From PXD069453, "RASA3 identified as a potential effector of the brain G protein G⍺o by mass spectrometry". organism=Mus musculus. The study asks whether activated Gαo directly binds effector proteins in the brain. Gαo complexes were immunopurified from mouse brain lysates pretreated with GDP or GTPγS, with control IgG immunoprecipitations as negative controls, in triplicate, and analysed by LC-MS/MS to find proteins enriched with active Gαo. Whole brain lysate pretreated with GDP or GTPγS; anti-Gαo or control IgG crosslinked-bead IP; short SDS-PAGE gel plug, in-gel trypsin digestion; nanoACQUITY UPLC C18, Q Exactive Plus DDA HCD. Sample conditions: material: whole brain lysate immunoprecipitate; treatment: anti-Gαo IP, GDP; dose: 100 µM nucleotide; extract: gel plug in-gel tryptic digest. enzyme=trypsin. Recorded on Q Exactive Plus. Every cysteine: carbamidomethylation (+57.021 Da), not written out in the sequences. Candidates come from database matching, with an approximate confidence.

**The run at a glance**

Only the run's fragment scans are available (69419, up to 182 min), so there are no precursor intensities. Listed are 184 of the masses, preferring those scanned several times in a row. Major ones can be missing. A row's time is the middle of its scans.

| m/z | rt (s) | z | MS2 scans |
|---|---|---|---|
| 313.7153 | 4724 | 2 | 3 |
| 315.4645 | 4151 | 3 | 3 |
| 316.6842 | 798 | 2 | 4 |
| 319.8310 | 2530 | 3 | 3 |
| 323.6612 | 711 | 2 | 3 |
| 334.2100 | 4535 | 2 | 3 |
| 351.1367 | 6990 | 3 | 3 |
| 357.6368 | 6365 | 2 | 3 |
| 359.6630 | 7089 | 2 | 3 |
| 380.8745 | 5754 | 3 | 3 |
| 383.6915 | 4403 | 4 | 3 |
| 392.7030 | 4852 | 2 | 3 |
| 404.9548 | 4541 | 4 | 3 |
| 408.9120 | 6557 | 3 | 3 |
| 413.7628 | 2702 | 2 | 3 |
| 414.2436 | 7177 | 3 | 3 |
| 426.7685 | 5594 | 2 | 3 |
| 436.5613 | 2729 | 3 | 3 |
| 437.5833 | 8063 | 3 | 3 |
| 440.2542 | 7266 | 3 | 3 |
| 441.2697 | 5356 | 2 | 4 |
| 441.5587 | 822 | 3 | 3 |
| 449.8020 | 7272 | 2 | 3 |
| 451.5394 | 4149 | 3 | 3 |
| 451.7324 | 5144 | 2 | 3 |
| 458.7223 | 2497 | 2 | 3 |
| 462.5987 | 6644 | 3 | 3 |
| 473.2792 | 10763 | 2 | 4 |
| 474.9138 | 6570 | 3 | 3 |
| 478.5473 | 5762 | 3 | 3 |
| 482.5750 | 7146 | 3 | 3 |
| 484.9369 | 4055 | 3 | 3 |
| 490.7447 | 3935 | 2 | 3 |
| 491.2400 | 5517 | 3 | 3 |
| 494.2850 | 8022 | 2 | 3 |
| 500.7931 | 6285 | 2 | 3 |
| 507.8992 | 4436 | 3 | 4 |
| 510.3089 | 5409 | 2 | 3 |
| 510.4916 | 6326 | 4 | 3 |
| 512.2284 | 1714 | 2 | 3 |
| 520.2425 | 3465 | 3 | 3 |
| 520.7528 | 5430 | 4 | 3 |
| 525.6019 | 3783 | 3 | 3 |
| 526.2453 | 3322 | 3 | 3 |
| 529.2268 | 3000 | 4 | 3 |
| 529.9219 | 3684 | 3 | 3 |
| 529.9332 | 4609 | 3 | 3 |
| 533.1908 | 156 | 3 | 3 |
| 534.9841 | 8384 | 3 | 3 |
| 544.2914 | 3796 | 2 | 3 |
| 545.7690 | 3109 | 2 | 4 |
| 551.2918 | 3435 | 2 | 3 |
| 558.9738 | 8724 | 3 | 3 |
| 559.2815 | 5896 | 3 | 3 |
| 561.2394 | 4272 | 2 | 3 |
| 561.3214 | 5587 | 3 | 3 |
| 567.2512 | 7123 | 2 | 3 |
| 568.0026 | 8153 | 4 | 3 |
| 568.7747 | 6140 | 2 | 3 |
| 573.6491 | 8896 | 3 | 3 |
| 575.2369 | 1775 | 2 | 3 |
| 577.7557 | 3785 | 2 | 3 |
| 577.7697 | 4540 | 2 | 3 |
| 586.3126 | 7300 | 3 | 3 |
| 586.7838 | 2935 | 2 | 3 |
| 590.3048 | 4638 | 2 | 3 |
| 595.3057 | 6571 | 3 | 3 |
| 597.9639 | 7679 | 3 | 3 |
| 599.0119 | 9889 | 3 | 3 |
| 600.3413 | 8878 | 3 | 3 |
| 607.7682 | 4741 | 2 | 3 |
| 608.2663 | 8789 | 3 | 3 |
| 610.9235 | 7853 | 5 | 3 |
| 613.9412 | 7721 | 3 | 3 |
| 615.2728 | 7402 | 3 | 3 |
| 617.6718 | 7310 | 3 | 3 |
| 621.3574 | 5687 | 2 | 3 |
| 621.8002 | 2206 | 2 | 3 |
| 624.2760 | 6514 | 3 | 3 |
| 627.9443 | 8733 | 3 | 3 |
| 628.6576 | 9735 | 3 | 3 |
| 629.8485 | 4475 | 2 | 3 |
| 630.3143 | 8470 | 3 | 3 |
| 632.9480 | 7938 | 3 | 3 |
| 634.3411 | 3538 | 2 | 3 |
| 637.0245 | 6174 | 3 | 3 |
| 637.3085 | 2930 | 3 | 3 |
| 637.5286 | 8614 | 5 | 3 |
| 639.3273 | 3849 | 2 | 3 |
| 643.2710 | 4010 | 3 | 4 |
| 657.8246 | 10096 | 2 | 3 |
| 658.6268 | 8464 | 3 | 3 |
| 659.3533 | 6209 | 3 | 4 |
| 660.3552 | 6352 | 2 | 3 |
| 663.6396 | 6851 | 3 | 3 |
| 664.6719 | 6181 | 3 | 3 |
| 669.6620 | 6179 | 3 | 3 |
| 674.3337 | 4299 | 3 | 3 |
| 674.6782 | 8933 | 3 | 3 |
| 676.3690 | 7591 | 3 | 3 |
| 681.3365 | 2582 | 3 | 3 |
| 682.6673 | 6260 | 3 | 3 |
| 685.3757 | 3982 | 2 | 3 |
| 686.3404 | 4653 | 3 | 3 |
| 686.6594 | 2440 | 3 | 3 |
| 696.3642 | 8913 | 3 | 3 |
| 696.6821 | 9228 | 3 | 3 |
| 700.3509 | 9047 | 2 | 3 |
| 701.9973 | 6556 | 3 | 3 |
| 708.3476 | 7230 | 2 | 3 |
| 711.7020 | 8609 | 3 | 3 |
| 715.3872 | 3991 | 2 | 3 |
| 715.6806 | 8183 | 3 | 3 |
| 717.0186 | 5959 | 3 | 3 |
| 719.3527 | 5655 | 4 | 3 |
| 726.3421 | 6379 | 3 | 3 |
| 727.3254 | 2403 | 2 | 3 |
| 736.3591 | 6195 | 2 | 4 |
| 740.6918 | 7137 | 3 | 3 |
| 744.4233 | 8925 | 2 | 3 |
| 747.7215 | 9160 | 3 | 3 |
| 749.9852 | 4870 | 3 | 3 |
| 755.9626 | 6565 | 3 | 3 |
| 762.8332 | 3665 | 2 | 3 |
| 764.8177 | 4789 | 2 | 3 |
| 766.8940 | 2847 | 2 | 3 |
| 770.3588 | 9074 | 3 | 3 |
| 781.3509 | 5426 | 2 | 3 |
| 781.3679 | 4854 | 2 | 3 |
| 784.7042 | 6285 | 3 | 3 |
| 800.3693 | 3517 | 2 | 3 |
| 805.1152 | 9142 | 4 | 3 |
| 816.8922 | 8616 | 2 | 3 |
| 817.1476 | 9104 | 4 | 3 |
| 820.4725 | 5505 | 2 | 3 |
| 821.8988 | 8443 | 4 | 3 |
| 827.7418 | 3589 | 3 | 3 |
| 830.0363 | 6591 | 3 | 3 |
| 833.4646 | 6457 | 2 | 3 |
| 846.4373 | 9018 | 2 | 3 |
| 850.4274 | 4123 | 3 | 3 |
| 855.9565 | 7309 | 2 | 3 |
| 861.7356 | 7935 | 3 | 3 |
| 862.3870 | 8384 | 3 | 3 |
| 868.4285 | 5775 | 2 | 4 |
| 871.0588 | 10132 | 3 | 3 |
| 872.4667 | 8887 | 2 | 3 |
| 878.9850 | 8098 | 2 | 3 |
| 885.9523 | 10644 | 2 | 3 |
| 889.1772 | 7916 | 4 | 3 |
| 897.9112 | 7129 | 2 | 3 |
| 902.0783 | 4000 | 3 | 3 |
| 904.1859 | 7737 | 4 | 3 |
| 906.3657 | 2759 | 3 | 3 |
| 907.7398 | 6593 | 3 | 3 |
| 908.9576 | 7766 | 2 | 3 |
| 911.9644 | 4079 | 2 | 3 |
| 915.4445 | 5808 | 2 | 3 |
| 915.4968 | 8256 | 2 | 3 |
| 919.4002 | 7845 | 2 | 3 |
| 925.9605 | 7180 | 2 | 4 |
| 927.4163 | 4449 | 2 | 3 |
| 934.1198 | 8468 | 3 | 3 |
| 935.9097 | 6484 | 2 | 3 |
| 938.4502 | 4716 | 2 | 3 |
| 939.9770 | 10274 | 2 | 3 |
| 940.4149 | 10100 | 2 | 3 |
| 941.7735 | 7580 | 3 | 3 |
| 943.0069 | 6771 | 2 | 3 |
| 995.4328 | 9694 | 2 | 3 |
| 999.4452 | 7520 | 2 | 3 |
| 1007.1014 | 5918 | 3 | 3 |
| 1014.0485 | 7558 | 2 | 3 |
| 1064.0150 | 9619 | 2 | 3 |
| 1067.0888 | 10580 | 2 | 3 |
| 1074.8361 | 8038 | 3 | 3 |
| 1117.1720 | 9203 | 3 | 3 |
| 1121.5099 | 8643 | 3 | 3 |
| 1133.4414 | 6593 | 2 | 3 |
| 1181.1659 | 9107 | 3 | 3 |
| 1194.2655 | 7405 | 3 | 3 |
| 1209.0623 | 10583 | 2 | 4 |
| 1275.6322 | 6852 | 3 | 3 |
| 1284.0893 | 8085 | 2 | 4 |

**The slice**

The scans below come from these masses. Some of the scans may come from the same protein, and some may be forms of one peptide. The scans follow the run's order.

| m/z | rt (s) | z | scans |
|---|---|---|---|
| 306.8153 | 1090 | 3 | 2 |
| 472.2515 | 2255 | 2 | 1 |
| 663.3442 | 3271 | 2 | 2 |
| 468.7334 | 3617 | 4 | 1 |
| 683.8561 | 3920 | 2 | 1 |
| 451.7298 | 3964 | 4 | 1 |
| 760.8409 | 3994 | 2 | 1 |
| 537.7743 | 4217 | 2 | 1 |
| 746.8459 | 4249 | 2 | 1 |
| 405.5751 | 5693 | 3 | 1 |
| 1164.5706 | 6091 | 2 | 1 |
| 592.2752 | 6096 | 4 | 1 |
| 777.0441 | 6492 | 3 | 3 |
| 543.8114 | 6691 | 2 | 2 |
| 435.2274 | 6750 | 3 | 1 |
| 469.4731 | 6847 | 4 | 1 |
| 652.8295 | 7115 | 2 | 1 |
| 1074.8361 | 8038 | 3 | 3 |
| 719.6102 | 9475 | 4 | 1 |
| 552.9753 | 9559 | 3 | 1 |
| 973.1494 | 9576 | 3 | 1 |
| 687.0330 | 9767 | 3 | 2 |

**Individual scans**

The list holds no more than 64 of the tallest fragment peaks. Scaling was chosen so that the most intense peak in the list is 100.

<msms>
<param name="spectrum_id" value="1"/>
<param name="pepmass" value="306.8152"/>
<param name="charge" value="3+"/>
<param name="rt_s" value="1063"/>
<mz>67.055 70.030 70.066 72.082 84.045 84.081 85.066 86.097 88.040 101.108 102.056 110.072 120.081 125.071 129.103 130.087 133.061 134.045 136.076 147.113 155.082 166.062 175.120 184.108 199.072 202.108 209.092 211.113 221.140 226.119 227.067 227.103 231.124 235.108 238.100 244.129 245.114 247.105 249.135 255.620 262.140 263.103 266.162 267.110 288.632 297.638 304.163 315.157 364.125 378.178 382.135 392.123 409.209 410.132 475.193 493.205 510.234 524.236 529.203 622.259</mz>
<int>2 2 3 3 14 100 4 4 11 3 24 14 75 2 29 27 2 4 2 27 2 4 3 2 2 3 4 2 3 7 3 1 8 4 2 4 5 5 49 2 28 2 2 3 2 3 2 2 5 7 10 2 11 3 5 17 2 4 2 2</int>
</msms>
Best candidate: KHEDFDK, 0.99
Ions assigned: y1 at 147.11; y2 at 262.14; y3 at 409.21; y4 at 524.24; b2 at 266.16; b4 at 510.23; b4²⁺ at 255.62; y1-H2O at 129.10; y1-NH3 at 130.09; y2-H2O at 244.13; y2-NH3 at 245.11; b2-NH3 at 249.14; b2-NH3²⁺ at 125.07; b3-NH3 at 378.18; b4-NH3 at 493.21; b4-NH3²⁺ at 247.11; a1 at 101.11; int. DF-CO at 235.11; int. DF at 263.10; int. HE at 267.11; int. HED-H2O at 364.13; int. HED at 382.14; int. HEDF at 529.20; E-H2O immonium at 84.05; K-NH3 immonium at 84.08; D immonium at 88.04; E immonium at 102.06; H immonium at 110.07; F immonium at 120.08

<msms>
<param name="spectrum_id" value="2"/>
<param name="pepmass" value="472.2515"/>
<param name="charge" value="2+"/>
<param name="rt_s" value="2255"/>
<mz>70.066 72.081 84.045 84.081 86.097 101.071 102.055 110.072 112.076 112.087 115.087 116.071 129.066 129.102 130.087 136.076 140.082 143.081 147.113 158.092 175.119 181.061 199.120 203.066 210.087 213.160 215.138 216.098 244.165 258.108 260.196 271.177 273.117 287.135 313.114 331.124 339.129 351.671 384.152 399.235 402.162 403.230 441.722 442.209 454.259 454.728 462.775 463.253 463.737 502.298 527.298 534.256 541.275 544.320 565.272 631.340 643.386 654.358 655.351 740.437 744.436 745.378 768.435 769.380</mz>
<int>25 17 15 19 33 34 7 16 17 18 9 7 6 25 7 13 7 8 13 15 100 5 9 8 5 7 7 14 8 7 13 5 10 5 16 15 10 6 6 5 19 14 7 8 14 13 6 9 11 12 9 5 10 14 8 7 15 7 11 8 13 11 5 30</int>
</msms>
Best candidate: [Acetyl]-RNEVLDR, 0.75
Ions assigned: y1 at 175.12; y3 at 403.23; y4 at 502.30; y5 at 631.34; y6 at 745.38; b1 at 199.12; b3 at 442.21; b4 at 541.28; b5 at 654.36; b6 at 769.38; y1-NH3 at 158.09; y2-NH3 at 273.12; p-H2O²⁺ at 463.25; p-NH3²⁺ at 463.74; V immonium at 72.08; E-H2O immonium at 84.05; L/I immonium at 86.10; E immonium at 102.06; R-NH3 immonium at 112.09

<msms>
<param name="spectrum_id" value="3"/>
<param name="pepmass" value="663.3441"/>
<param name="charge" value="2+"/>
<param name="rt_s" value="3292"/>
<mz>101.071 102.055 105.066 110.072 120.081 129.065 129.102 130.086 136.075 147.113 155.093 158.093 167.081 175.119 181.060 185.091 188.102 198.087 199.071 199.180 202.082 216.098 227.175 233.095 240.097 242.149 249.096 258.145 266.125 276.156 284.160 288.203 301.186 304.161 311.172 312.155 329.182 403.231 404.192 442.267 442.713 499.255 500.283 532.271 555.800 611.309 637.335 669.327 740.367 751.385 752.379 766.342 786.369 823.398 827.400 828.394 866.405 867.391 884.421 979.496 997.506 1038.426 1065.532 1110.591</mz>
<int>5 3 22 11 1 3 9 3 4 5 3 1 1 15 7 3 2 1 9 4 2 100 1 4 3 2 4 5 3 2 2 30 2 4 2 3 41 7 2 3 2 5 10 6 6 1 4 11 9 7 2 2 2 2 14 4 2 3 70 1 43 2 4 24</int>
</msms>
Best candidate: SQLLGSAHEVQ[Deamidated]R, 0.99
Ions assigned: y1 at 175.12; y2 at 304.16; y3 at 403.23; y4 at 532.27; y5 at 669.33; y6 at 740.37; y7 at 827.40; y8 at 884.42; y8²⁺ at 442.71; y9 at 997.51; y9²⁺ at 499.26; y10 at 1110.59; y10²⁺ at 555.80; b2 at 216.10; b3 at 329.18; b4 at 442.27; y1-NH3 at 158.09; y8-H2O at 866.41; y8-NH3 at 867.39; y9-H2O at 979.50; y11-NH3²⁺ at 611.31; b2-H2O at 198.09; b2-NH3 at 199.07; b3-H2O at 311.17; b3-NH3 at 312.16; a2 at 188.10; a3 at 301.19; int. LL-CO at 199.18; int. LL at 227.18; int. QL at 242.15; int. LGS at 258.15; Q immonium at 101.07; E immonium at 102.06; H immonium at 110.07

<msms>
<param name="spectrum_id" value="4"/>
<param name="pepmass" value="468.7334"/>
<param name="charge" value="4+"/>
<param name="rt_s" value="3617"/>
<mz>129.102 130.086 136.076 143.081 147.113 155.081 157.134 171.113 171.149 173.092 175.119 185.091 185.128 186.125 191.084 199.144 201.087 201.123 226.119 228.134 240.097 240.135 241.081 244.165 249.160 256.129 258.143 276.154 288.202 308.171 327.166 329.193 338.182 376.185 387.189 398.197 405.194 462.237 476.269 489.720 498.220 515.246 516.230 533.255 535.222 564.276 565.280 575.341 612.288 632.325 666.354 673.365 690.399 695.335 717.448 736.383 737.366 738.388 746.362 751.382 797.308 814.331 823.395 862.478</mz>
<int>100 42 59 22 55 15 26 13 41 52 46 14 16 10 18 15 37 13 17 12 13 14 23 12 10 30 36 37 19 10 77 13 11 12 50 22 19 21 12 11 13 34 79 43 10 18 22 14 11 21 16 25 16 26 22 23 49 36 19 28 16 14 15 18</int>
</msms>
Best candidate: [Acetyl]-KHEDFDKAINVQEEK, 0.90
Ions assigned: y1 at 147.11; y2 at 276.15; y3 at 405.19; y4 at 533.26; y5 at 632.33; y6 at 746.36; b1 at 171.11; b2 at 308.17; b6 at 814.33; b9³⁺ at 376.19; y1-H2O at 129.10; y1-NH3 at 130.09; y2-H2O at 258.14; y3-H2O at 387.19; y4-H2O at 515.25; y4-NH3 at 516.23; b4-NH3 at 535.22; b6-NH3 at 797.31; b10-NH3²⁺ at 612.29

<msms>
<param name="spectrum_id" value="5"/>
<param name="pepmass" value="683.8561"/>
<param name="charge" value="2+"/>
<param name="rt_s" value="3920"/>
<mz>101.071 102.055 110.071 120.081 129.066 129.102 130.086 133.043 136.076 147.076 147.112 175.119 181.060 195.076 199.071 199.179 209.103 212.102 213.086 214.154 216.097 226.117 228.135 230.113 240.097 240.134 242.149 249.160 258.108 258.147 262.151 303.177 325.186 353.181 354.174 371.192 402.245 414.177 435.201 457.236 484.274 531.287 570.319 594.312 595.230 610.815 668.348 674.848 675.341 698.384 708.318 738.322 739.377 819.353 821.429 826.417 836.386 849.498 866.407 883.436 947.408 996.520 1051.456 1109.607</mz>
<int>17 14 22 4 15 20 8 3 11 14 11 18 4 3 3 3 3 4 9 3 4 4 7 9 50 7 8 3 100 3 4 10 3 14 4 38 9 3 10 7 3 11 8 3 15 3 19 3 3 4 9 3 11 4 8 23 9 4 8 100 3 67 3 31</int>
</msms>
Best candidate: [Acetyl]-SQLLGSAHEVQR, 0.85
Ions assigned: y1 at 175.12; y2 at 303.18; y3 at 402.25; y4 at 531.29; y5 at 668.35; y6 at 739.38; y7 at 826.42; y8 at 883.44; y9 at 996.52; y10 at 1109.61; b2 at 258.11; b3 at 371.19; b4 at 484.27; y8-NH3 at 866.41; b2-H2O at 240.10; b3-H2O at 353.18; a1 at 102.06; a2 at 230.11; p-H2O²⁺ at 674.85; p-NH3²⁺ at 675.34; int. AH at 209.10; int. QL-CO at 214.15; int. GSA at 216.10; int. VQ at 228.14; int. LGS-H2O at 240.13; int. QL at 242.15; int. LGS at 258.15; Q immonium at 101.07; H immonium at 110.07

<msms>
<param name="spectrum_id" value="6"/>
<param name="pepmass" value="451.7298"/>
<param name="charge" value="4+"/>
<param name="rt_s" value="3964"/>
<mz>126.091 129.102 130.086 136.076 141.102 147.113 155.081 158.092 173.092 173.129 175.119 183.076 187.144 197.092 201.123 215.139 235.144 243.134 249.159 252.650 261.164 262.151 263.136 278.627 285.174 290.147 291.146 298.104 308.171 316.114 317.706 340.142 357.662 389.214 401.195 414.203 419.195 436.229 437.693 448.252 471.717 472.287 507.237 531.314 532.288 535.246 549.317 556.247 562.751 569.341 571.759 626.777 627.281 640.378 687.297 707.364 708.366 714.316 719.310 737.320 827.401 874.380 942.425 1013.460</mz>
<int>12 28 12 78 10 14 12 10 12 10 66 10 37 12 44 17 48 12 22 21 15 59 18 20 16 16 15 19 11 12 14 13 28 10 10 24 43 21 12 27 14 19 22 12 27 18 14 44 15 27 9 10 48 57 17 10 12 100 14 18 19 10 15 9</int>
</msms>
Best candidate: [Acetyl]-KHQLLEADISAHEDR, 0.85
Ions assigned: y1 at 175.12; y2 at 290.15; y4 at 556.25; y4²⁺ at 278.63; y5 at 627.28; y6 at 714.32; y6²⁺ at 357.66; y7 at 827.40; y7²⁺ at 414.20; y8 at 942.43; y8²⁺ at 471.72; y9 at 1013.46; y9²⁺ at 507.24; y10²⁺ at 571.76; b2 at 308.17; b3 at 436.23; b4 at 549.32; y1-NH3 at 158.09; y10-H2O²⁺ at 562.75; b2-NH3 at 291.15; b4-NH3 at 532.29; int. IS-CO at 173.13; int. IS at 201.12; int. LE-CO at 215.14; int. LE at 243.13; int. EAD-H2O at 298.10; int. EAD at 316.11

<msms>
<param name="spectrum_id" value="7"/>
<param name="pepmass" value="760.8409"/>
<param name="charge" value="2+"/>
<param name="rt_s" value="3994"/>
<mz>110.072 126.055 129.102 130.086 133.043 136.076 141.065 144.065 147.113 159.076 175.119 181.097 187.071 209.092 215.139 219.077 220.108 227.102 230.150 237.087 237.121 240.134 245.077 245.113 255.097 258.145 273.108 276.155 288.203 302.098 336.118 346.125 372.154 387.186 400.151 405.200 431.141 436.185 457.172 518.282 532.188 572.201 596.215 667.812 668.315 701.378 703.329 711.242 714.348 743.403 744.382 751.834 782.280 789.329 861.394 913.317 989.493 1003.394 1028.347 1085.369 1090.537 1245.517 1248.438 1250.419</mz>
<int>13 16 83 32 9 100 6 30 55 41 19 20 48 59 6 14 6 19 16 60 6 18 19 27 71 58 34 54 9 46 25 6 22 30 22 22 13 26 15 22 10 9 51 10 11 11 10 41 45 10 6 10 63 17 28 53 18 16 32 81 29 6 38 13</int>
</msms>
Best candidate: none found

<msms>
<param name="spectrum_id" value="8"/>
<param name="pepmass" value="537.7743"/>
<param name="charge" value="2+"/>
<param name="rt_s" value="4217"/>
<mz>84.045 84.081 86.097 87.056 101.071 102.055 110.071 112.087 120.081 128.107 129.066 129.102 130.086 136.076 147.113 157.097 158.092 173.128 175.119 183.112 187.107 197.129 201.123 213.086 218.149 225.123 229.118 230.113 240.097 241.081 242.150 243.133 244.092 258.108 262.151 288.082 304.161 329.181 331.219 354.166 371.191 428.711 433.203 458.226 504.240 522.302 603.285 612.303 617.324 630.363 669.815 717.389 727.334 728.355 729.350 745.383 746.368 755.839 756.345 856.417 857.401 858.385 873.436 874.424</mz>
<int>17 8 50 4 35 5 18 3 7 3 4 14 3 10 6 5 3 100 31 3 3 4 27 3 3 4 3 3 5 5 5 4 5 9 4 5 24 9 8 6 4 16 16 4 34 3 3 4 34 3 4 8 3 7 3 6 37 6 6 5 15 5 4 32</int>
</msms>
Best candidate: SLQQ[Deamidated]LAEER, 0.99
Ions assigned: y1 at 175.12; y2 at 304.16; y3 at 433.20; y4 at 504.24; y5 at 617.32; y6 at 746.37; y7 at 874.42; b2 at 201.12; b3 at 329.18; b4 at 458.23; y1-NH3 at 158.09; y6-H2O at 728.36; y7-H2O at 856.42; y7-NH3 at 857.40; y7-H2O²⁺ at 428.71; b2-H2O at 183.11; a2 at 173.13; int. QQ[Deamidated]-CO at 230.11; int. LQ at 242.15; int. Q[Deamidated]L at 243.13; int. QQ[Deamidated] at 258.11; int. LQQ[Deamidated] at 371.19; E-H2O immonium at 84.05; L/I immonium at 86.10; Q immonium at 101.07; E immonium at 102.06; R-NH3 immonium at 112.09

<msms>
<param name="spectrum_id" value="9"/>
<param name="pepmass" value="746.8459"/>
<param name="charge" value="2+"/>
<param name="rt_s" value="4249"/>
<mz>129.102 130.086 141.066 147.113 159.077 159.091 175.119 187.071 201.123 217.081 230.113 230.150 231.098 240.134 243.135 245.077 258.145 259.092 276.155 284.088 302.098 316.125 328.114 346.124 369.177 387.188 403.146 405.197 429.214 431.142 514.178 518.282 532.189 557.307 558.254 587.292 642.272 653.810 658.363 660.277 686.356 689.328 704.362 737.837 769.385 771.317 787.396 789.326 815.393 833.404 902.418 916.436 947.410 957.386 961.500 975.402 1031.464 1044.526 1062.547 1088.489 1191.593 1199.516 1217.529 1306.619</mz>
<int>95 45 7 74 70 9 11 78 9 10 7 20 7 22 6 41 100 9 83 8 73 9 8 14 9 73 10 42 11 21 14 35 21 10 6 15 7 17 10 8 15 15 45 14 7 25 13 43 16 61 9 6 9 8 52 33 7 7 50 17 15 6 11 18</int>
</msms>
Best candidate: DADETKEWIEEK, 0.99
Ions assigned: y1 at 147.11; y2 at 276.16; y3 at 405.20; y4 at 518.28; y5 at 704.36; y6 at 833.40; y7 at 961.50; y8 at 1062.55; y9 at 1191.59; y10 at 1306.62; y10²⁺ at 653.81; y11²⁺ at 689.33; b2 at 187.07; b3 at 302.10; b4 at 431.14; b5 at 532.19; b6 at 660.28; b7 at 789.33; b8 at 975.40; b9 at 1088.49; b10 at 1217.53; y1-H2O at 129.10; y1-NH3 at 130.09; y2-H2O at 258.15; y3-H2O at 387.19; y5-H2O at 686.36; y6-H2O at 815.39; y8-H2O at 1044.53; y9-H2O²⁺ at 587.29; b3-H2O at 284.09; b5-H2O at 514.18; b6-H2O at 642.27; b7-H2O at 771.32; b8-H2O at 957.39; b10-H2O at 1199.52; a2 at 159.08; a4 at 403.15; a8 at 947.41; p-H2O²⁺ at 737.84; int. DE-CO at 217.08; int. TK at 230.15; int. ET at 231.10; int. IE at 243.14; int. DE at 245.08; int. EE at 259.09; int. DET-H2O at 328.11; int. DET at 346.12; int. EWI at 429.21; int. KEWI at 557.31; int. EWIE at 558.25; W immonium at 159.09

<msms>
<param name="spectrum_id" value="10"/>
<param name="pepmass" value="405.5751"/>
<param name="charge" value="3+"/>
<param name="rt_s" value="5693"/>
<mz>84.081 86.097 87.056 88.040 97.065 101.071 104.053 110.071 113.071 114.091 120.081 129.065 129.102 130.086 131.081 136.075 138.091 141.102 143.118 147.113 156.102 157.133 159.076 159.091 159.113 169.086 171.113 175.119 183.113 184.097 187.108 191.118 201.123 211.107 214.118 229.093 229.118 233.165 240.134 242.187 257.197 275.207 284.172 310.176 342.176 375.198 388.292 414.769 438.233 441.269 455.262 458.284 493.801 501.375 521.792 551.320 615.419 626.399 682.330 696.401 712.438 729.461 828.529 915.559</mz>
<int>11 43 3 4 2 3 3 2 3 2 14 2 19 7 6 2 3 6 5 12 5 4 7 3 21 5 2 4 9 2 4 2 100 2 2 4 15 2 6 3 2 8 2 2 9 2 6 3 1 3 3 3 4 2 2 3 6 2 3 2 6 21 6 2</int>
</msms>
Best candidate: DLASVNNLLKK, 0.99
Ions assigned: y1 at 147.11; y2 at 275.21; y3 at 388.29; y4 at 501.38; y5 at 615.42; y6 at 729.46; y7 at 828.53; y7²⁺ at 414.77; y8 at 915.56; y8²⁺ at 458.28; y9²⁺ at 493.80; b2 at 229.12; y1-H2O at 129.10; y1-NH3 at 130.09; y2-H2O at 257.20; y6-NH3 at 712.44; b2-H2O at 211.11; a1 at 88.04; a2 at 201.12; int. AS-CO at 131.08; int. AS at 159.08; int. SV-CO at 159.11; int. SV at 187.11; int. VN at 214.12; int. NN at 229.09; int. LK at 242.19; int. NNL at 342.18; int. NNLL at 455.26; K-NH3 immonium at 84.08; L/I immonium at 86.10; N immonium at 87.06

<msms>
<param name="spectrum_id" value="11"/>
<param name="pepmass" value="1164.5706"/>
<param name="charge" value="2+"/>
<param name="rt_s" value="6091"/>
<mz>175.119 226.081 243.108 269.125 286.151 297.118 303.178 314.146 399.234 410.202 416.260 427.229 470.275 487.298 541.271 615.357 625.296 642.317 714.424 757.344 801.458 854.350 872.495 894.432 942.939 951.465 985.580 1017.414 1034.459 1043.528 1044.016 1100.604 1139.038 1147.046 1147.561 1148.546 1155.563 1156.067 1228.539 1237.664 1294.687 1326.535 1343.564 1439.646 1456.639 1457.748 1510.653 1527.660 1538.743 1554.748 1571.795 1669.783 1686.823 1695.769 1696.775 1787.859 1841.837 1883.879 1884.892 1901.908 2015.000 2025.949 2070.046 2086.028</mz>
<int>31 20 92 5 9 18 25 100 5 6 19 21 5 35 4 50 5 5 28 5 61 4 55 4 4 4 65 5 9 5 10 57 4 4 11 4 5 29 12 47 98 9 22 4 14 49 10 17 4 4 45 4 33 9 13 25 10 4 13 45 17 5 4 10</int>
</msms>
Best candidate: NQALNTDNYGHDLASVQALQR, 0.99
Ions assigned: y1 at 175.12; y2 at 303.18; y3 at 416.26; y4 at 487.30; y5 at 615.36; y6 at 714.42; y7 at 801.46; y8 at 872.50; y9 at 985.58; y10 at 1100.60; y11 at 1237.66; y12 at 1294.69; y13 at 1457.75; y14 at 1571.80; y15 at 1686.82; y16 at 1787.86; y16²⁺ at 894.43; y17 at 1901.91; y17²⁺ at 951.47; y18 at 2015.00; y19 at 2086.03; y19²⁺ at 1043.53; b2 at 243.11; b3 at 314.15; b4 at 427.23; b5 at 541.27; b6 at 642.32; b7 at 757.34; b9 at 1034.46; b11 at 1228.54; b12 at 1343.56; b13 at 1456.64; b17 at 1841.84; b19 at 2025.95; y3-NH3 at 399.23; y4-NH3 at 470.28; y14-NH3 at 1554.75; y15-NH3 at 1669.78; y17-H2O at 1883.88; y17-NH3 at 1884.89; y17-NH3²⁺ at 942.94; b2-NH3 at 226.08; b3-NH3 at 297.12; b4-NH3 at 410.20; b6-NH3 at 625.30; b9-NH3 at 1017.41; b12-NH3 at 1326.54; b14-NH3 at 1510.65; b16-H2O at 1695.77; b16-NH3 at 1696.78; a3 at 286.15; p-H2O²⁺ at 1155.56; p-NH3²⁺ at 1156.07

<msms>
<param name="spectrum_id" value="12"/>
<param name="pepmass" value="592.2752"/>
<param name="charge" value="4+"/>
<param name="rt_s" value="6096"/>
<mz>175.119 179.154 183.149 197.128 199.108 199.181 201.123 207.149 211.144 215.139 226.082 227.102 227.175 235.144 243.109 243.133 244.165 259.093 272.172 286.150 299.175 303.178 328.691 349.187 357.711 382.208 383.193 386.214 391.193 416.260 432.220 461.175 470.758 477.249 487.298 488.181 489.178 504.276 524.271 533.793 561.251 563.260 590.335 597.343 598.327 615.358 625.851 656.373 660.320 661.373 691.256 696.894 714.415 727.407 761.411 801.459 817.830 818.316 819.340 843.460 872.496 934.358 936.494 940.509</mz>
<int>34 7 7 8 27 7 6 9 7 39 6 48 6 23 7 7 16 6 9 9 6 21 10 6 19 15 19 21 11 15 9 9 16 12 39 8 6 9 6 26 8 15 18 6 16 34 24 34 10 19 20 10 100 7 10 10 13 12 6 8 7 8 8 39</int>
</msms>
Relative to scan 11, this peptide measures about 37.95 Da heavier. The peaks in common include that scan's b2, y1, y2, y3, y4, y5, y7 and y8.
Best candidate: NQALNTDNYGHDLASVQALQR with a calcium ion in place of two protons (+37.947 Da); the site is not settled, 0.90
Ions assigned: y1 at 175.12; y2 at 303.18; y3 at 416.26; y4 at 487.30; y5 at 615.36; y6²⁺ at 357.71; y7 at 801.46; y8 at 872.50; b2 at 243.11; b12²⁺ at 691.26; y5-NH3 at 598.33; b2-NH3 at 226.08; b15-H2O²⁺ at 817.83; b15-NH3²⁺ at 818.32; a3 at 286.15

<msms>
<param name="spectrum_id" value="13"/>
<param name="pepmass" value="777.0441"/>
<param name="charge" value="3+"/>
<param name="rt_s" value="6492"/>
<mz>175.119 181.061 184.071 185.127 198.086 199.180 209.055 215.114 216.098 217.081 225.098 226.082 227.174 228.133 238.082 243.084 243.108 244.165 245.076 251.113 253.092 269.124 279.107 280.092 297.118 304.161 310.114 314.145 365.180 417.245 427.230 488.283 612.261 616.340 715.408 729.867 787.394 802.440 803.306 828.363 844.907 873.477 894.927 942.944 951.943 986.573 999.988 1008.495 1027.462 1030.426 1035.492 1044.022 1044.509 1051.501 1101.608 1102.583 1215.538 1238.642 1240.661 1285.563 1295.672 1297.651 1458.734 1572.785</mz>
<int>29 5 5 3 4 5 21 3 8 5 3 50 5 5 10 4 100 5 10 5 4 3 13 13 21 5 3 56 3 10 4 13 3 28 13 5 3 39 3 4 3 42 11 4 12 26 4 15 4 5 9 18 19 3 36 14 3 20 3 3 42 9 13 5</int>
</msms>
Relative to scan 11, the neutral mass is about 0.98 Da heavier. The peaks in common include scan 11's b2, b3, b4 and y1. Moved by the same mass: scan 11's y2 to 304.16, y3 to 417.25, y4 to 488.28, y5 to 616.34, y6 to 715.41.
Best candidate: NQALNTDNYGHDLASVQALQ[Deamidated]R, 0.99
Ions assigned: y1 at 175.12; y2 at 304.16; y3 at 417.25; y4 at 488.28; y5 at 616.34; y6 at 715.41; y7 at 802.44; y8 at 873.48; y9 at 986.57; y11 at 1238.64; y12 at 1295.67; y13 at 1458.73; y13²⁺ at 729.87; y14 at 1572.79; y16²⁺ at 894.93; y17²⁺ at 951.94; y18²⁺ at 1008.50; y19²⁺ at 1044.02; b2 at 243.11; b3 at 314.15; b4 at 427.23; y17-H2O²⁺ at 942.94; y18-NH3²⁺ at 999.99; y19-NH3²⁺ at 1035.49; b2-H2O at 225.10; b2-NH3 at 226.08; b3-NH3 at 297.12; a2 at 215.11; int. AL at 185.13; int. NT-H2O at 198.09; int. NT at 216.10; int. TD at 217.08; int. LN at 228.13; int. HD at 253.09; int. GHD at 310.11

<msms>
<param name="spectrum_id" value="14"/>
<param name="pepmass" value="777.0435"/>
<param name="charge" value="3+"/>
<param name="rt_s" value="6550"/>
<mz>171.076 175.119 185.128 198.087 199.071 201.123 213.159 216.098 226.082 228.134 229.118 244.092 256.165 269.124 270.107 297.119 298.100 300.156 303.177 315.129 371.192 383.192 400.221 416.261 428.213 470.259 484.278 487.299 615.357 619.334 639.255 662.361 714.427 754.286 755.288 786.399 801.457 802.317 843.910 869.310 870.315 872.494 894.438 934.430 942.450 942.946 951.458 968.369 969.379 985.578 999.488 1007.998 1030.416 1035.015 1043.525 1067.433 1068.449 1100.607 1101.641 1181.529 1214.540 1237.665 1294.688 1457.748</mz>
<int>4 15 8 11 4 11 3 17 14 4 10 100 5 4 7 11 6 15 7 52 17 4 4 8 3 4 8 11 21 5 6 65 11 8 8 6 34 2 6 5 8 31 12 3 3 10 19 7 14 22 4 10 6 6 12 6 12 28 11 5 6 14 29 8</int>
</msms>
Against scan 11, this peptide measures about 0.98 Da heavier. Shared peaks include scan 11's y9, y10, y11, y12, y13, y16²⁺, y17²⁺ and y19²⁺. Moved by the same mass: that scan's b2 to 244.09, b3 to 315.13, b4 to 428.21.
Best candidate: N[Deamidated]QALNTDNYGHDLASVQALQR, 0.65; or NQ[Deamidated]ALNTDNYGHDLASVQALQR, 0.35
The doubt is over which residue is modified.
Ions assigned (first sequence): y1 at 175.12; y2 at 303.18; y3 at 416.26; y4 at 487.30; y5 at 615.36; y6 at 714.43; y7 at 801.46; y8 at 872.49; y9 at 985.58; y10 at 1100.61; y11 at 1237.67; y11²⁺ at 619.33; y12 at 1294.69; y13 at 1457.75; y14²⁺ at 786.40; y15²⁺ at 843.91; y16²⁺ at 894.44; y17²⁺ at 951.46; y18²⁺ at 1008.00; y19²⁺ at 1043.53; b2 at 244.09; b3 at 315.13; b4 at 428.21; y17-H2O²⁺ at 942.45; y17-NH3²⁺ at 942.95; y18-NH3²⁺ at 999.49; b2-H2O at 226.08; b3-H2O at 297.12; b3-NH3 at 298.10; a2 at 216.10; a4 at 400.22; int. AL at 185.13; int. DL-CO at 201.12; int. LN at 228.13; int. DL at 229.12; int. DLA at 300.16

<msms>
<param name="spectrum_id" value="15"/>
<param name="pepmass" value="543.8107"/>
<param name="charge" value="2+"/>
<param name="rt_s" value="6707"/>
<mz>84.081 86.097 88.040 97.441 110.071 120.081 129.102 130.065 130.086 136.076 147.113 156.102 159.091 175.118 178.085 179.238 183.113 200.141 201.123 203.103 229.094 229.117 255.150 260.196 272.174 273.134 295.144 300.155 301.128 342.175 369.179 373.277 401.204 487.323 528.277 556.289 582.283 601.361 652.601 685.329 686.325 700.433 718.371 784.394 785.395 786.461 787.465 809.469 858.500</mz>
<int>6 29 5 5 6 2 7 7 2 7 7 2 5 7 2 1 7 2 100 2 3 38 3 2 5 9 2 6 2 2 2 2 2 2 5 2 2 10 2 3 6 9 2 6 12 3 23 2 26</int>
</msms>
Relative to scan 10, this peptide measures about 128.10 Da lighter. Shared peaks include that scan's b2 and y1. Shifted by that mass: that scan's y3 to 260.20 (y2 here), y4 to 373.28 (y3 here), y5 to 487.32 (y4 here), y6 to 601.36 (y5 here), y7 to 700.43 (y6 here).
Best candidate: DLASVNNLLK, 0.99
Ions assigned: y1 at 147.11; y2 at 260.20; y3 at 373.28; y4 at 487.32; y5 at 601.36; y6 at 700.43; y7 at 787.47; y8 at 858.50; b2 at 229.12; b3 at 300.16; y1-H2O at 129.10; y1-NH3 at 130.09; b4-H2O at 369.18; b6-H2O at 582.28; a1 at 88.04; a2 at 201.12; int. NN at 229.09; int. NNL at 342.18; K-NH3 immonium at 84.08; L/I immonium at 86.10

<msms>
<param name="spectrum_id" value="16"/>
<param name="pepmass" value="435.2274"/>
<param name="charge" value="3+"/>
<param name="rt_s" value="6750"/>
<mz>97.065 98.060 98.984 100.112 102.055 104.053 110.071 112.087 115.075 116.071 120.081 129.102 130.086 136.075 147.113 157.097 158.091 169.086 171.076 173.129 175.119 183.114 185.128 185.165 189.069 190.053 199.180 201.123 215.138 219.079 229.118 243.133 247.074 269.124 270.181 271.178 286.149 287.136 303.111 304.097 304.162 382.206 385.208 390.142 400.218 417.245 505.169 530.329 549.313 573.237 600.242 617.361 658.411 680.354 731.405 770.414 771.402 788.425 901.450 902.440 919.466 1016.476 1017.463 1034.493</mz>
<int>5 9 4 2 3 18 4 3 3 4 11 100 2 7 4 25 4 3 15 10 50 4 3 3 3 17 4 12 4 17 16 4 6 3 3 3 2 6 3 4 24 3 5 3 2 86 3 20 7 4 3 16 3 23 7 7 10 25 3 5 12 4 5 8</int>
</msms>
Best candidate: GVIDMGNSLIER, 0.99
Ions assigned: y1 at 175.12; y2 at 304.16; y3 at 417.25; y4 at 530.33; y5 at 617.36; y6 at 731.41; y7 at 788.43; y8 at 919.47; y9 at 1034.49; b2 at 157.10; b3 at 270.18; b4 at 385.21; y1-NH3 at 158.09; y2-H2O at 286.15; y2-NH3 at 287.14; y3-NH3 at 400.22; y7-H2O at 770.41; y7-NH3 at 771.40; y8-H2O at 901.45; y8-NH3 at 902.44; y9-H2O at 1016.48; y9-NH3 at 1017.46; a2 at 129.10; int. SL-CO at 173.13; int. SL-H2O at 183.11; int. MG at 189.07; int. SL at 201.12; int. IE-CO at 215.14; int. DM-CO at 219.08; int. ID at 229.12; int. IE at 243.13; int. DM at 247.07; int. MGN at 303.11; int. DMG at 304.10; int. MGNS at 390.14; E immonium at 102.06; M immonium at 104.05; R-NH3 immonium at 112.09

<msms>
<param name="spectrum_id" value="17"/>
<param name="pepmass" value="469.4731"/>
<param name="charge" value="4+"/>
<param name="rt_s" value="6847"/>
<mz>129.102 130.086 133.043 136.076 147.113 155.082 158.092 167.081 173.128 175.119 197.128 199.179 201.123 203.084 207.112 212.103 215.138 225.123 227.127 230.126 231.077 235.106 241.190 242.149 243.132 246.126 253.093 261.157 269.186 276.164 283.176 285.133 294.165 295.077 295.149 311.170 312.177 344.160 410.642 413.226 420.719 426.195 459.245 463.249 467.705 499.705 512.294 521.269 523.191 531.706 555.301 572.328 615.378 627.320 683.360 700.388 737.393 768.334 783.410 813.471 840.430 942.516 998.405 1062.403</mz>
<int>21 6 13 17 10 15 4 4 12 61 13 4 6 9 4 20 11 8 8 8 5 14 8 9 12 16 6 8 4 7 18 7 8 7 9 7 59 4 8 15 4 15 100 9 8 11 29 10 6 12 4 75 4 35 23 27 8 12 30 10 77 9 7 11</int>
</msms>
Best candidate: M[Oxidation]M[Oxidation]LDHCLELQLFHR, 0.99
Ions assigned: y1 at 175.12; y2 at 312.18; y3 at 459.25; y3²⁺ at 230.13; y4 at 572.33; y5 at 700.39; y6 at 813.47; y7 at 942.52; b2 at 295.08; b4 at 523.19; b6²⁺ at 410.64; b8 at 1062.40; b8²⁺ at 531.71; y1-NH3 at 158.09; y2-H2O at 294.17; y2-NH3 at 295.15; y4-NH3 at 555.30; y5-NH3 at 683.36; y7-NH3²⁺ at 463.25; b2-CH4SO at 231.08; b8-CH4SO at 998.41; int. LE-CO at 215.14; int. LE-H2O at 225.12; int. LQ at 242.15; int. LE at 243.13; int. DH at 253.09; int. LF at 261.16; int. FH at 285.13; C(cam) immonium at 133.04

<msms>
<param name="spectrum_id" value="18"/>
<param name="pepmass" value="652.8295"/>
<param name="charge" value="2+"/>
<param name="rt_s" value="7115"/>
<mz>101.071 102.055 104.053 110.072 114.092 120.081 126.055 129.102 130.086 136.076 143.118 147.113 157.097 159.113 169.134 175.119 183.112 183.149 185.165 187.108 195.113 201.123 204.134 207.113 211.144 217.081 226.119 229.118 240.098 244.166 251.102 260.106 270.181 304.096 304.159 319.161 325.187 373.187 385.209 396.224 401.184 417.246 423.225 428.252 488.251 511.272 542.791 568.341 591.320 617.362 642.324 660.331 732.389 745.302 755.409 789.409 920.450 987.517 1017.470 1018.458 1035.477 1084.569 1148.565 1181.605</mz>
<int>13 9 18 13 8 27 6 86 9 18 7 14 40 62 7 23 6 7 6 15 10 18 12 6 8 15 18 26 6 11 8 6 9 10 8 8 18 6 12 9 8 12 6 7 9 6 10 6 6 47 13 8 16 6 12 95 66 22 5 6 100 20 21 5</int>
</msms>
Relative to scan 16, this peptide measures about 0.98 Da heavier. Recurring here: scan 16's b2, b3, b4, y1, y2, y3 and y5. Shifted by that mass: that scan's y6 to 732.39, y7 to 789.41, y8 to 920.45, y9 to 1035.48.
Best candidate: GVIDMGN[Deamidated]SLIER, 0.99
Ions assigned: y1 at 175.12; y2 at 304.16; y3 at 417.25; y5 at 617.36; y6 at 732.39; y7 at 789.41; y8 at 920.45; y9 at 1035.48; y10 at 1148.57; b2 at 157.10; b3 at 270.18; b4 at 385.21; y9-H2O at 1017.47; y9-NH3 at 1018.46; a2 at 129.10; int. SL-H2O at 183.11; int. SL at 201.12; int. ID at 229.12; int. DMG at 304.10; E immonium at 102.06; M immonium at 104.05

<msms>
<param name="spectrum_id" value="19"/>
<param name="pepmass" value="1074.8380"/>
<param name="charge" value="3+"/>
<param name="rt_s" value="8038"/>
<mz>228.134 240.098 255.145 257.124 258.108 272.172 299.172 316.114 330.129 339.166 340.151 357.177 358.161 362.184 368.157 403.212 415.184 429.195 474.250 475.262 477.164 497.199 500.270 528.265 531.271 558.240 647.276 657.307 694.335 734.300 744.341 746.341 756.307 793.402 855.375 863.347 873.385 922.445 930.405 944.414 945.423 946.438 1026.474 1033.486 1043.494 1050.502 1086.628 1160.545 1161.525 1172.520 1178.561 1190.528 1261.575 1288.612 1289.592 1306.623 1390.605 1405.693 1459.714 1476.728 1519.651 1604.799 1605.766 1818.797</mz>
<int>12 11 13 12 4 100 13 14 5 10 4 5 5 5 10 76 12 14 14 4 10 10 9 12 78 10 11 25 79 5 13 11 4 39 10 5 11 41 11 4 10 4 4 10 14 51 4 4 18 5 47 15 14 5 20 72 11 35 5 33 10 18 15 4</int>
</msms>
Best candidate: VAEDLESEGLM[Oxidation]AEEVQAVQQQEVYGAMPR, 0.99
Ions assigned: y2 at 272.17; y3 at 403.21; y4 at 474.25; y5 at 531.27; y6 at 694.34; y7 at 793.40; y8 at 922.45; y9 at 1050.50; y10 at 1178.56; y11 at 1306.62; y12 at 1405.69; y13 at 1476.73; y14 at 1604.80; b4 at 415.18; b5 at 528.27; b6 at 657.31; b7 at 744.34; b8 at 873.39; b9 at 930.41; b10 at 1043.49; b11 at 1190.53; b12 at 1261.58; b13 at 1390.61; b14 at 1519.65; y2-NH3 at 255.15; y9-NH3 at 1033.49; y10-H2O at 1160.55; y11-H2O at 1288.61; y11-NH3 at 1289.59; y13-NH3 at 1459.71; b8-H2O at 855.38; b11-H2O at 1172.52; a5 at 500.27; int. VQ at 228.13; int. QE-H2O at 240.10; int. QQ at 257.12; int. QE at 258.11; int. VQA at 299.17; int. AED at 316.11; int. AEE at 330.13; int. EVQ-H2O at 339.17; int. EDL-H2O at 340.15; int. EVQ at 357.18; int. EDL at 358.16; int. AEDL at 429.20; int. M[Oxidation]AEE at 477.16

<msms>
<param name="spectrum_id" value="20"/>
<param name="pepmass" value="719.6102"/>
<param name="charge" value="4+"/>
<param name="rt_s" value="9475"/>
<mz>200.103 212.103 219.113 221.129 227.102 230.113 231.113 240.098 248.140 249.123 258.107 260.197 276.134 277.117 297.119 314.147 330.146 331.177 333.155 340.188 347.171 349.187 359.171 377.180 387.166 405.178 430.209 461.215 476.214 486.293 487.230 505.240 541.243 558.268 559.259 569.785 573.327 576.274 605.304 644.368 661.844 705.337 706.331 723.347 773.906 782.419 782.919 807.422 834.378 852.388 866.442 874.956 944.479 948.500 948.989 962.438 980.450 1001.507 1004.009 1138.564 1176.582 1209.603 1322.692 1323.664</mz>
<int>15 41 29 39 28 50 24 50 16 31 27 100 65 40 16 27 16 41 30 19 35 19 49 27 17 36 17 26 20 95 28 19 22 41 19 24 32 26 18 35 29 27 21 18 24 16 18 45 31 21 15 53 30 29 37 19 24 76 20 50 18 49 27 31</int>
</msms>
Best candidate: AGTFQAFEQFGQQLLAHGHYASPEIK, 0.99
Ions assigned: y2 at 260.20; y4 at 486.29; y5 at 573.33; y6 at 644.37; y7 at 807.42; y8 at 944.48; y9 at 1001.51; y10 at 1138.56; y10²⁺ at 569.79; y11 at 1209.60; y11²⁺ at 605.30; y12 at 1322.69; y12²⁺ at 661.84; y14²⁺ at 782.42; y16²⁺ at 874.96; y17²⁺ at 948.50; y23²⁺ at 1323.66; b3 at 230.11; b4 at 377.18; b5 at 505.24; b6 at 576.27; b7 at 723.35; b8 at 852.39; b9 at 980.45; y14-NH3²⁺ at 773.91; y16-NH3²⁺ at 866.44; y18-NH3²⁺ at 1004.01; b3-H2O at 212.10; b4-H2O at 359.17; b5-H2O at 487.23; b6-H2O at 558.27; b6-NH3 at 559.26; b7-H2O at 705.34; b8-H2O at 834.38; b9-H2O at 962.44; a4 at 349.19; int. QA at 200.10; int. AF at 219.11; int. TF-CO at 221.13; int. PE at 227.10; int. TF-H2O at 231.11; int. EQ-H2O at 240.10; int. FQ-CO at 248.14; int. TF at 249.12; int. EQ at 258.11; int. FQ at 276.13; int. FE at 277.12; int. GQQ at 314.15; int. QFG at 333.16; int. PEI at 340.19; int. FQA at 347.17; int. FEQ-H2O at 387.17; int. FEQ at 405.18; int. QFGQ at 461.22; int. QAFE at 476.21; y14²⁺ 13C at 782.92

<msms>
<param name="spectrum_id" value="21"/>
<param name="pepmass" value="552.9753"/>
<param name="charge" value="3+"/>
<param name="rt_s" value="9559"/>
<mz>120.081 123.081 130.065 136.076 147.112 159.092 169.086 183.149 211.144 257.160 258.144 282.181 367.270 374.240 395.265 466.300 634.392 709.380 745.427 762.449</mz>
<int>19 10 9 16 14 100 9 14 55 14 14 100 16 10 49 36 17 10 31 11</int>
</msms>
Best candidate: [Delta:H(2)C(2)]-LAALADQWQFLVQK, 0.90
Ions assigned: y1 at 147.11; y3 at 374.24; y5 at 634.39; y6 at 762.45; b2 at 211.14; b3 at 282.18; b4 at 395.27; b5 at 466.30; b7 at 709.38; y2-H2O at 257.16; y2-NH3 at 258.14; y6-NH3 at 745.43; a2 at 183.15; a4 at 367.27; F immonium at 120.08; W immonium at 159.09

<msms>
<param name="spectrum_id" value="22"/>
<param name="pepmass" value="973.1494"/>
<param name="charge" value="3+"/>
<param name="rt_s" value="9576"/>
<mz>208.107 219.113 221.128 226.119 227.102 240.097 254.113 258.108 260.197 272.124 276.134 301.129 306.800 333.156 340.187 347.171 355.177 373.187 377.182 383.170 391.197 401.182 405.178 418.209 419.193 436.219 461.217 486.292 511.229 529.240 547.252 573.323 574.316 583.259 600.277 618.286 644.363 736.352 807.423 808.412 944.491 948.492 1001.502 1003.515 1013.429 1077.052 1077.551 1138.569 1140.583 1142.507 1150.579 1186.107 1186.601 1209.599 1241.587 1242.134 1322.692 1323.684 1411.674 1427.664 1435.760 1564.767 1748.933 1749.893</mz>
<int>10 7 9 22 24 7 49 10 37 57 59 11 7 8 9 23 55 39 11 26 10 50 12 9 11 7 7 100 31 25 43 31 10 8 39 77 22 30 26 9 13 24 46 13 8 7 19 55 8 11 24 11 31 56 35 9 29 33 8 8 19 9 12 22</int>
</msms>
Compared with scan 20, this peptide measures about 42.01 Da heavier. Shared peaks include that scan's y7, y8, y9, y10, y11, y12, y17²⁺ and y23²⁺. Moved by the same mass: that scan's b3 to 272.12, b4 to 419.19, b5 to 547.25, b6 to 618.29.
Best candidate: [Acetyl]-AGTFQAFEQFGQQLLAHGHYASPEIK, 0.90
Ions assigned: y2 at 260.20; y4 at 486.29; y5 at 573.32; y6 at 644.36; y7 at 807.42; y8 at 944.49; y9 at 1001.50; y10 at 1138.57; y11 at 1209.60; y12 at 1322.69; y13 at 1435.76; y16 at 1748.93; y17²⁺ at 948.49; y19²⁺ at 1077.05; y20²⁺ at 1150.58; y21²⁺ at 1186.11; y23²⁺ at 1323.68; b3 at 272.12; b4 at 419.19; b5 at 547.25; b6 at 618.29; y18-H2O²⁺ at 1003.52; y22-NH3²⁺ at 1241.59; b3-H2O at 254.11; b4-H2O at 401.18; b5-H2O at 529.24; b6-H2O at 600.28; a4 at 391.20; int. AF at 219.11; int. PE at 227.10; int. EQ-H2O at 240.10; int. EQ at 258.11; int. FQ at 276.13; int. HY at 301.13; int. QFG at 333.16; int. PEI at 340.19; int. FQA at 347.17; int. TFQ at 377.18; int. FEQ at 405.18; int. QFGQ at 461.22; y21²⁺ 13C at 1186.60

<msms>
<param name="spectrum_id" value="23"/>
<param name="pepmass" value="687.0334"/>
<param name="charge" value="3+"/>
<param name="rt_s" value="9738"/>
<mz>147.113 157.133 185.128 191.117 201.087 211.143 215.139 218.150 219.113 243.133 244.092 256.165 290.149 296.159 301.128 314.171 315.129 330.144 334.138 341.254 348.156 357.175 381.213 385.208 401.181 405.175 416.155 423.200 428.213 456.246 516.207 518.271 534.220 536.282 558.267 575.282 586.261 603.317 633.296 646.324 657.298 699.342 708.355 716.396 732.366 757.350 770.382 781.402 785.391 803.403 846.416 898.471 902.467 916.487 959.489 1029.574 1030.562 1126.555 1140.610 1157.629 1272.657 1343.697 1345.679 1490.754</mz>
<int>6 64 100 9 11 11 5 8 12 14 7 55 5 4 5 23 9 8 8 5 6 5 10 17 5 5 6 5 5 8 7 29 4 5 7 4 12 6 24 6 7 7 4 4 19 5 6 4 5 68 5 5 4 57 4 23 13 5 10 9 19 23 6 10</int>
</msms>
Best candidate: IAALQ[Deamidated]AFADQLIAVDHYAK, 0.95
Ions assigned: y1 at 147.11; y2 at 218.15; y3 at 381.21; y4 at 518.27; y5 at 633.30; y6 at 732.37; y7 at 803.40; y8 at 916.49; y9 at 1029.57; y10 at 1157.63; y11 at 1272.66; y12 at 1343.70; y13 at 1490.75; y14²⁺ at 781.40; b2 at 185.13; b3 at 256.17; b7 at 716.40; b9 at 902.47; y7-H2O at 785.39; y8-H2O at 898.47; y10-NH3 at 1140.61; a2 at 157.13; int. AF-CO at 191.12; int. Q[Deamidated]A at 201.09; int. LQ[Deamidated]-CO at 215.14; int. AF at 219.11; int. LQ[Deamidated] at 243.13; int. DQ at 244.09; int. AFA at 290.15; int. HY at 301.13; int. ALQ[Deamidated] at 314.17; int. ADQ at 315.13; int. FAD at 334.14; int. Q[Deamidated]AF at 348.16; int. DQL at 357.18; int. AALQ[Deamidated] at 385.21; int. AFAD at 405.18; int. DHY at 416.16; int. AVDH at 423.20; int. ADQL at 428.21

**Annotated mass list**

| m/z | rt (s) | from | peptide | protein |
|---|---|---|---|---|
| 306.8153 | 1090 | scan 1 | KHEDFDK | Sptan1 |
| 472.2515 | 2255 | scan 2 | [Acetyl]-RNEVLDR (uncertain) | Sptan1, if the peptide is right |
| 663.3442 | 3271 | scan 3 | SQLLGSAHEVQ[Deamidated]R | Sptan1 |
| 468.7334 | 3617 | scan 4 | [Acetyl]-KHEDFDKAINVQEEK | Sptan1 |
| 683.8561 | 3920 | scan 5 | [Acetyl]-SQLLGSAHEVQR | Sptan1 |
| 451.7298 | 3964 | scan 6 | [Acetyl]-KHQLLEADISAHEDR | Sptan1 |
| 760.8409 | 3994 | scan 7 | unknown | - |
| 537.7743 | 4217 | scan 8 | SLQQ[Deamidated]LAEER | Sptan1 |
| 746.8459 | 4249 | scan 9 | DADETKEWIEEK | Sptan1 |
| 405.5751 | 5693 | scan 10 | DLASVNNLLKK | Sptan1 |
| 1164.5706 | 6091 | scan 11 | NQALNTDNYGHDLASVQALQR | Sptan1 |
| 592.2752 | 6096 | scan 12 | NQALNTDNYGHDLASVQALQR and a calcium ion in place of two protons (+37.947 Da), position not fixed by the fragments | Sptan1 |
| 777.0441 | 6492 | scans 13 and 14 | NQALNTDNYGHDLASVQALQ[Deamidated]R | Sptan1 |
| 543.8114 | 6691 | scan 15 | DLASVNNLLK | Sptan1 |
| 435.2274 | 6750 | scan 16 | GVIDMGNSLIER | Sptan1 |
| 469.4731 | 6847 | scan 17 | M[Oxidation]M[Oxidation]LDHCLELQLFHR | Sptan1 |
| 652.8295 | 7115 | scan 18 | GVIDMGN[Deamidated]SLIER | Sptan1 |
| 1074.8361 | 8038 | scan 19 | VAEDLESEGLM[Oxidation]AEEVQAVQQQEVYGAMPR | Sptan1 |
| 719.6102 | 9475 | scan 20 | AGTFQAFEQFGQQLLAHGHYASPEIK | Sptan1 |
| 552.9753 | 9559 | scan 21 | [Delta:H(2)C(2)]-LAALADQWQFLVQK | Sptan1 |
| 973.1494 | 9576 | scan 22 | [Acetyl]-AGTFQAFEQFGQQLLAHGHYASPEIK | Sptan1 |
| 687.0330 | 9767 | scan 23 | IAALQ[Deamidated]AFADQLIAVDHYAK | Sptan1 |

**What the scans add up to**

- Scans 1, 3, 4, 5, 6, 8, 9, 10, 11, 12, 13, 14, 15, 16, 17, 18, 19, 20, 21, 22 and 23: 15 peptides of Spectrin alpha chain, non-erythrocytic 1 (Sptan1, P16546). These scans cover residues 1153-1181, 1217-1237, 1241-1273, 1392-1417, 1439-1452, 1486-1519, 1608-1619, 1633-1646 and 1689-1713 of its 2472 residues. Scan 2 may belong here too.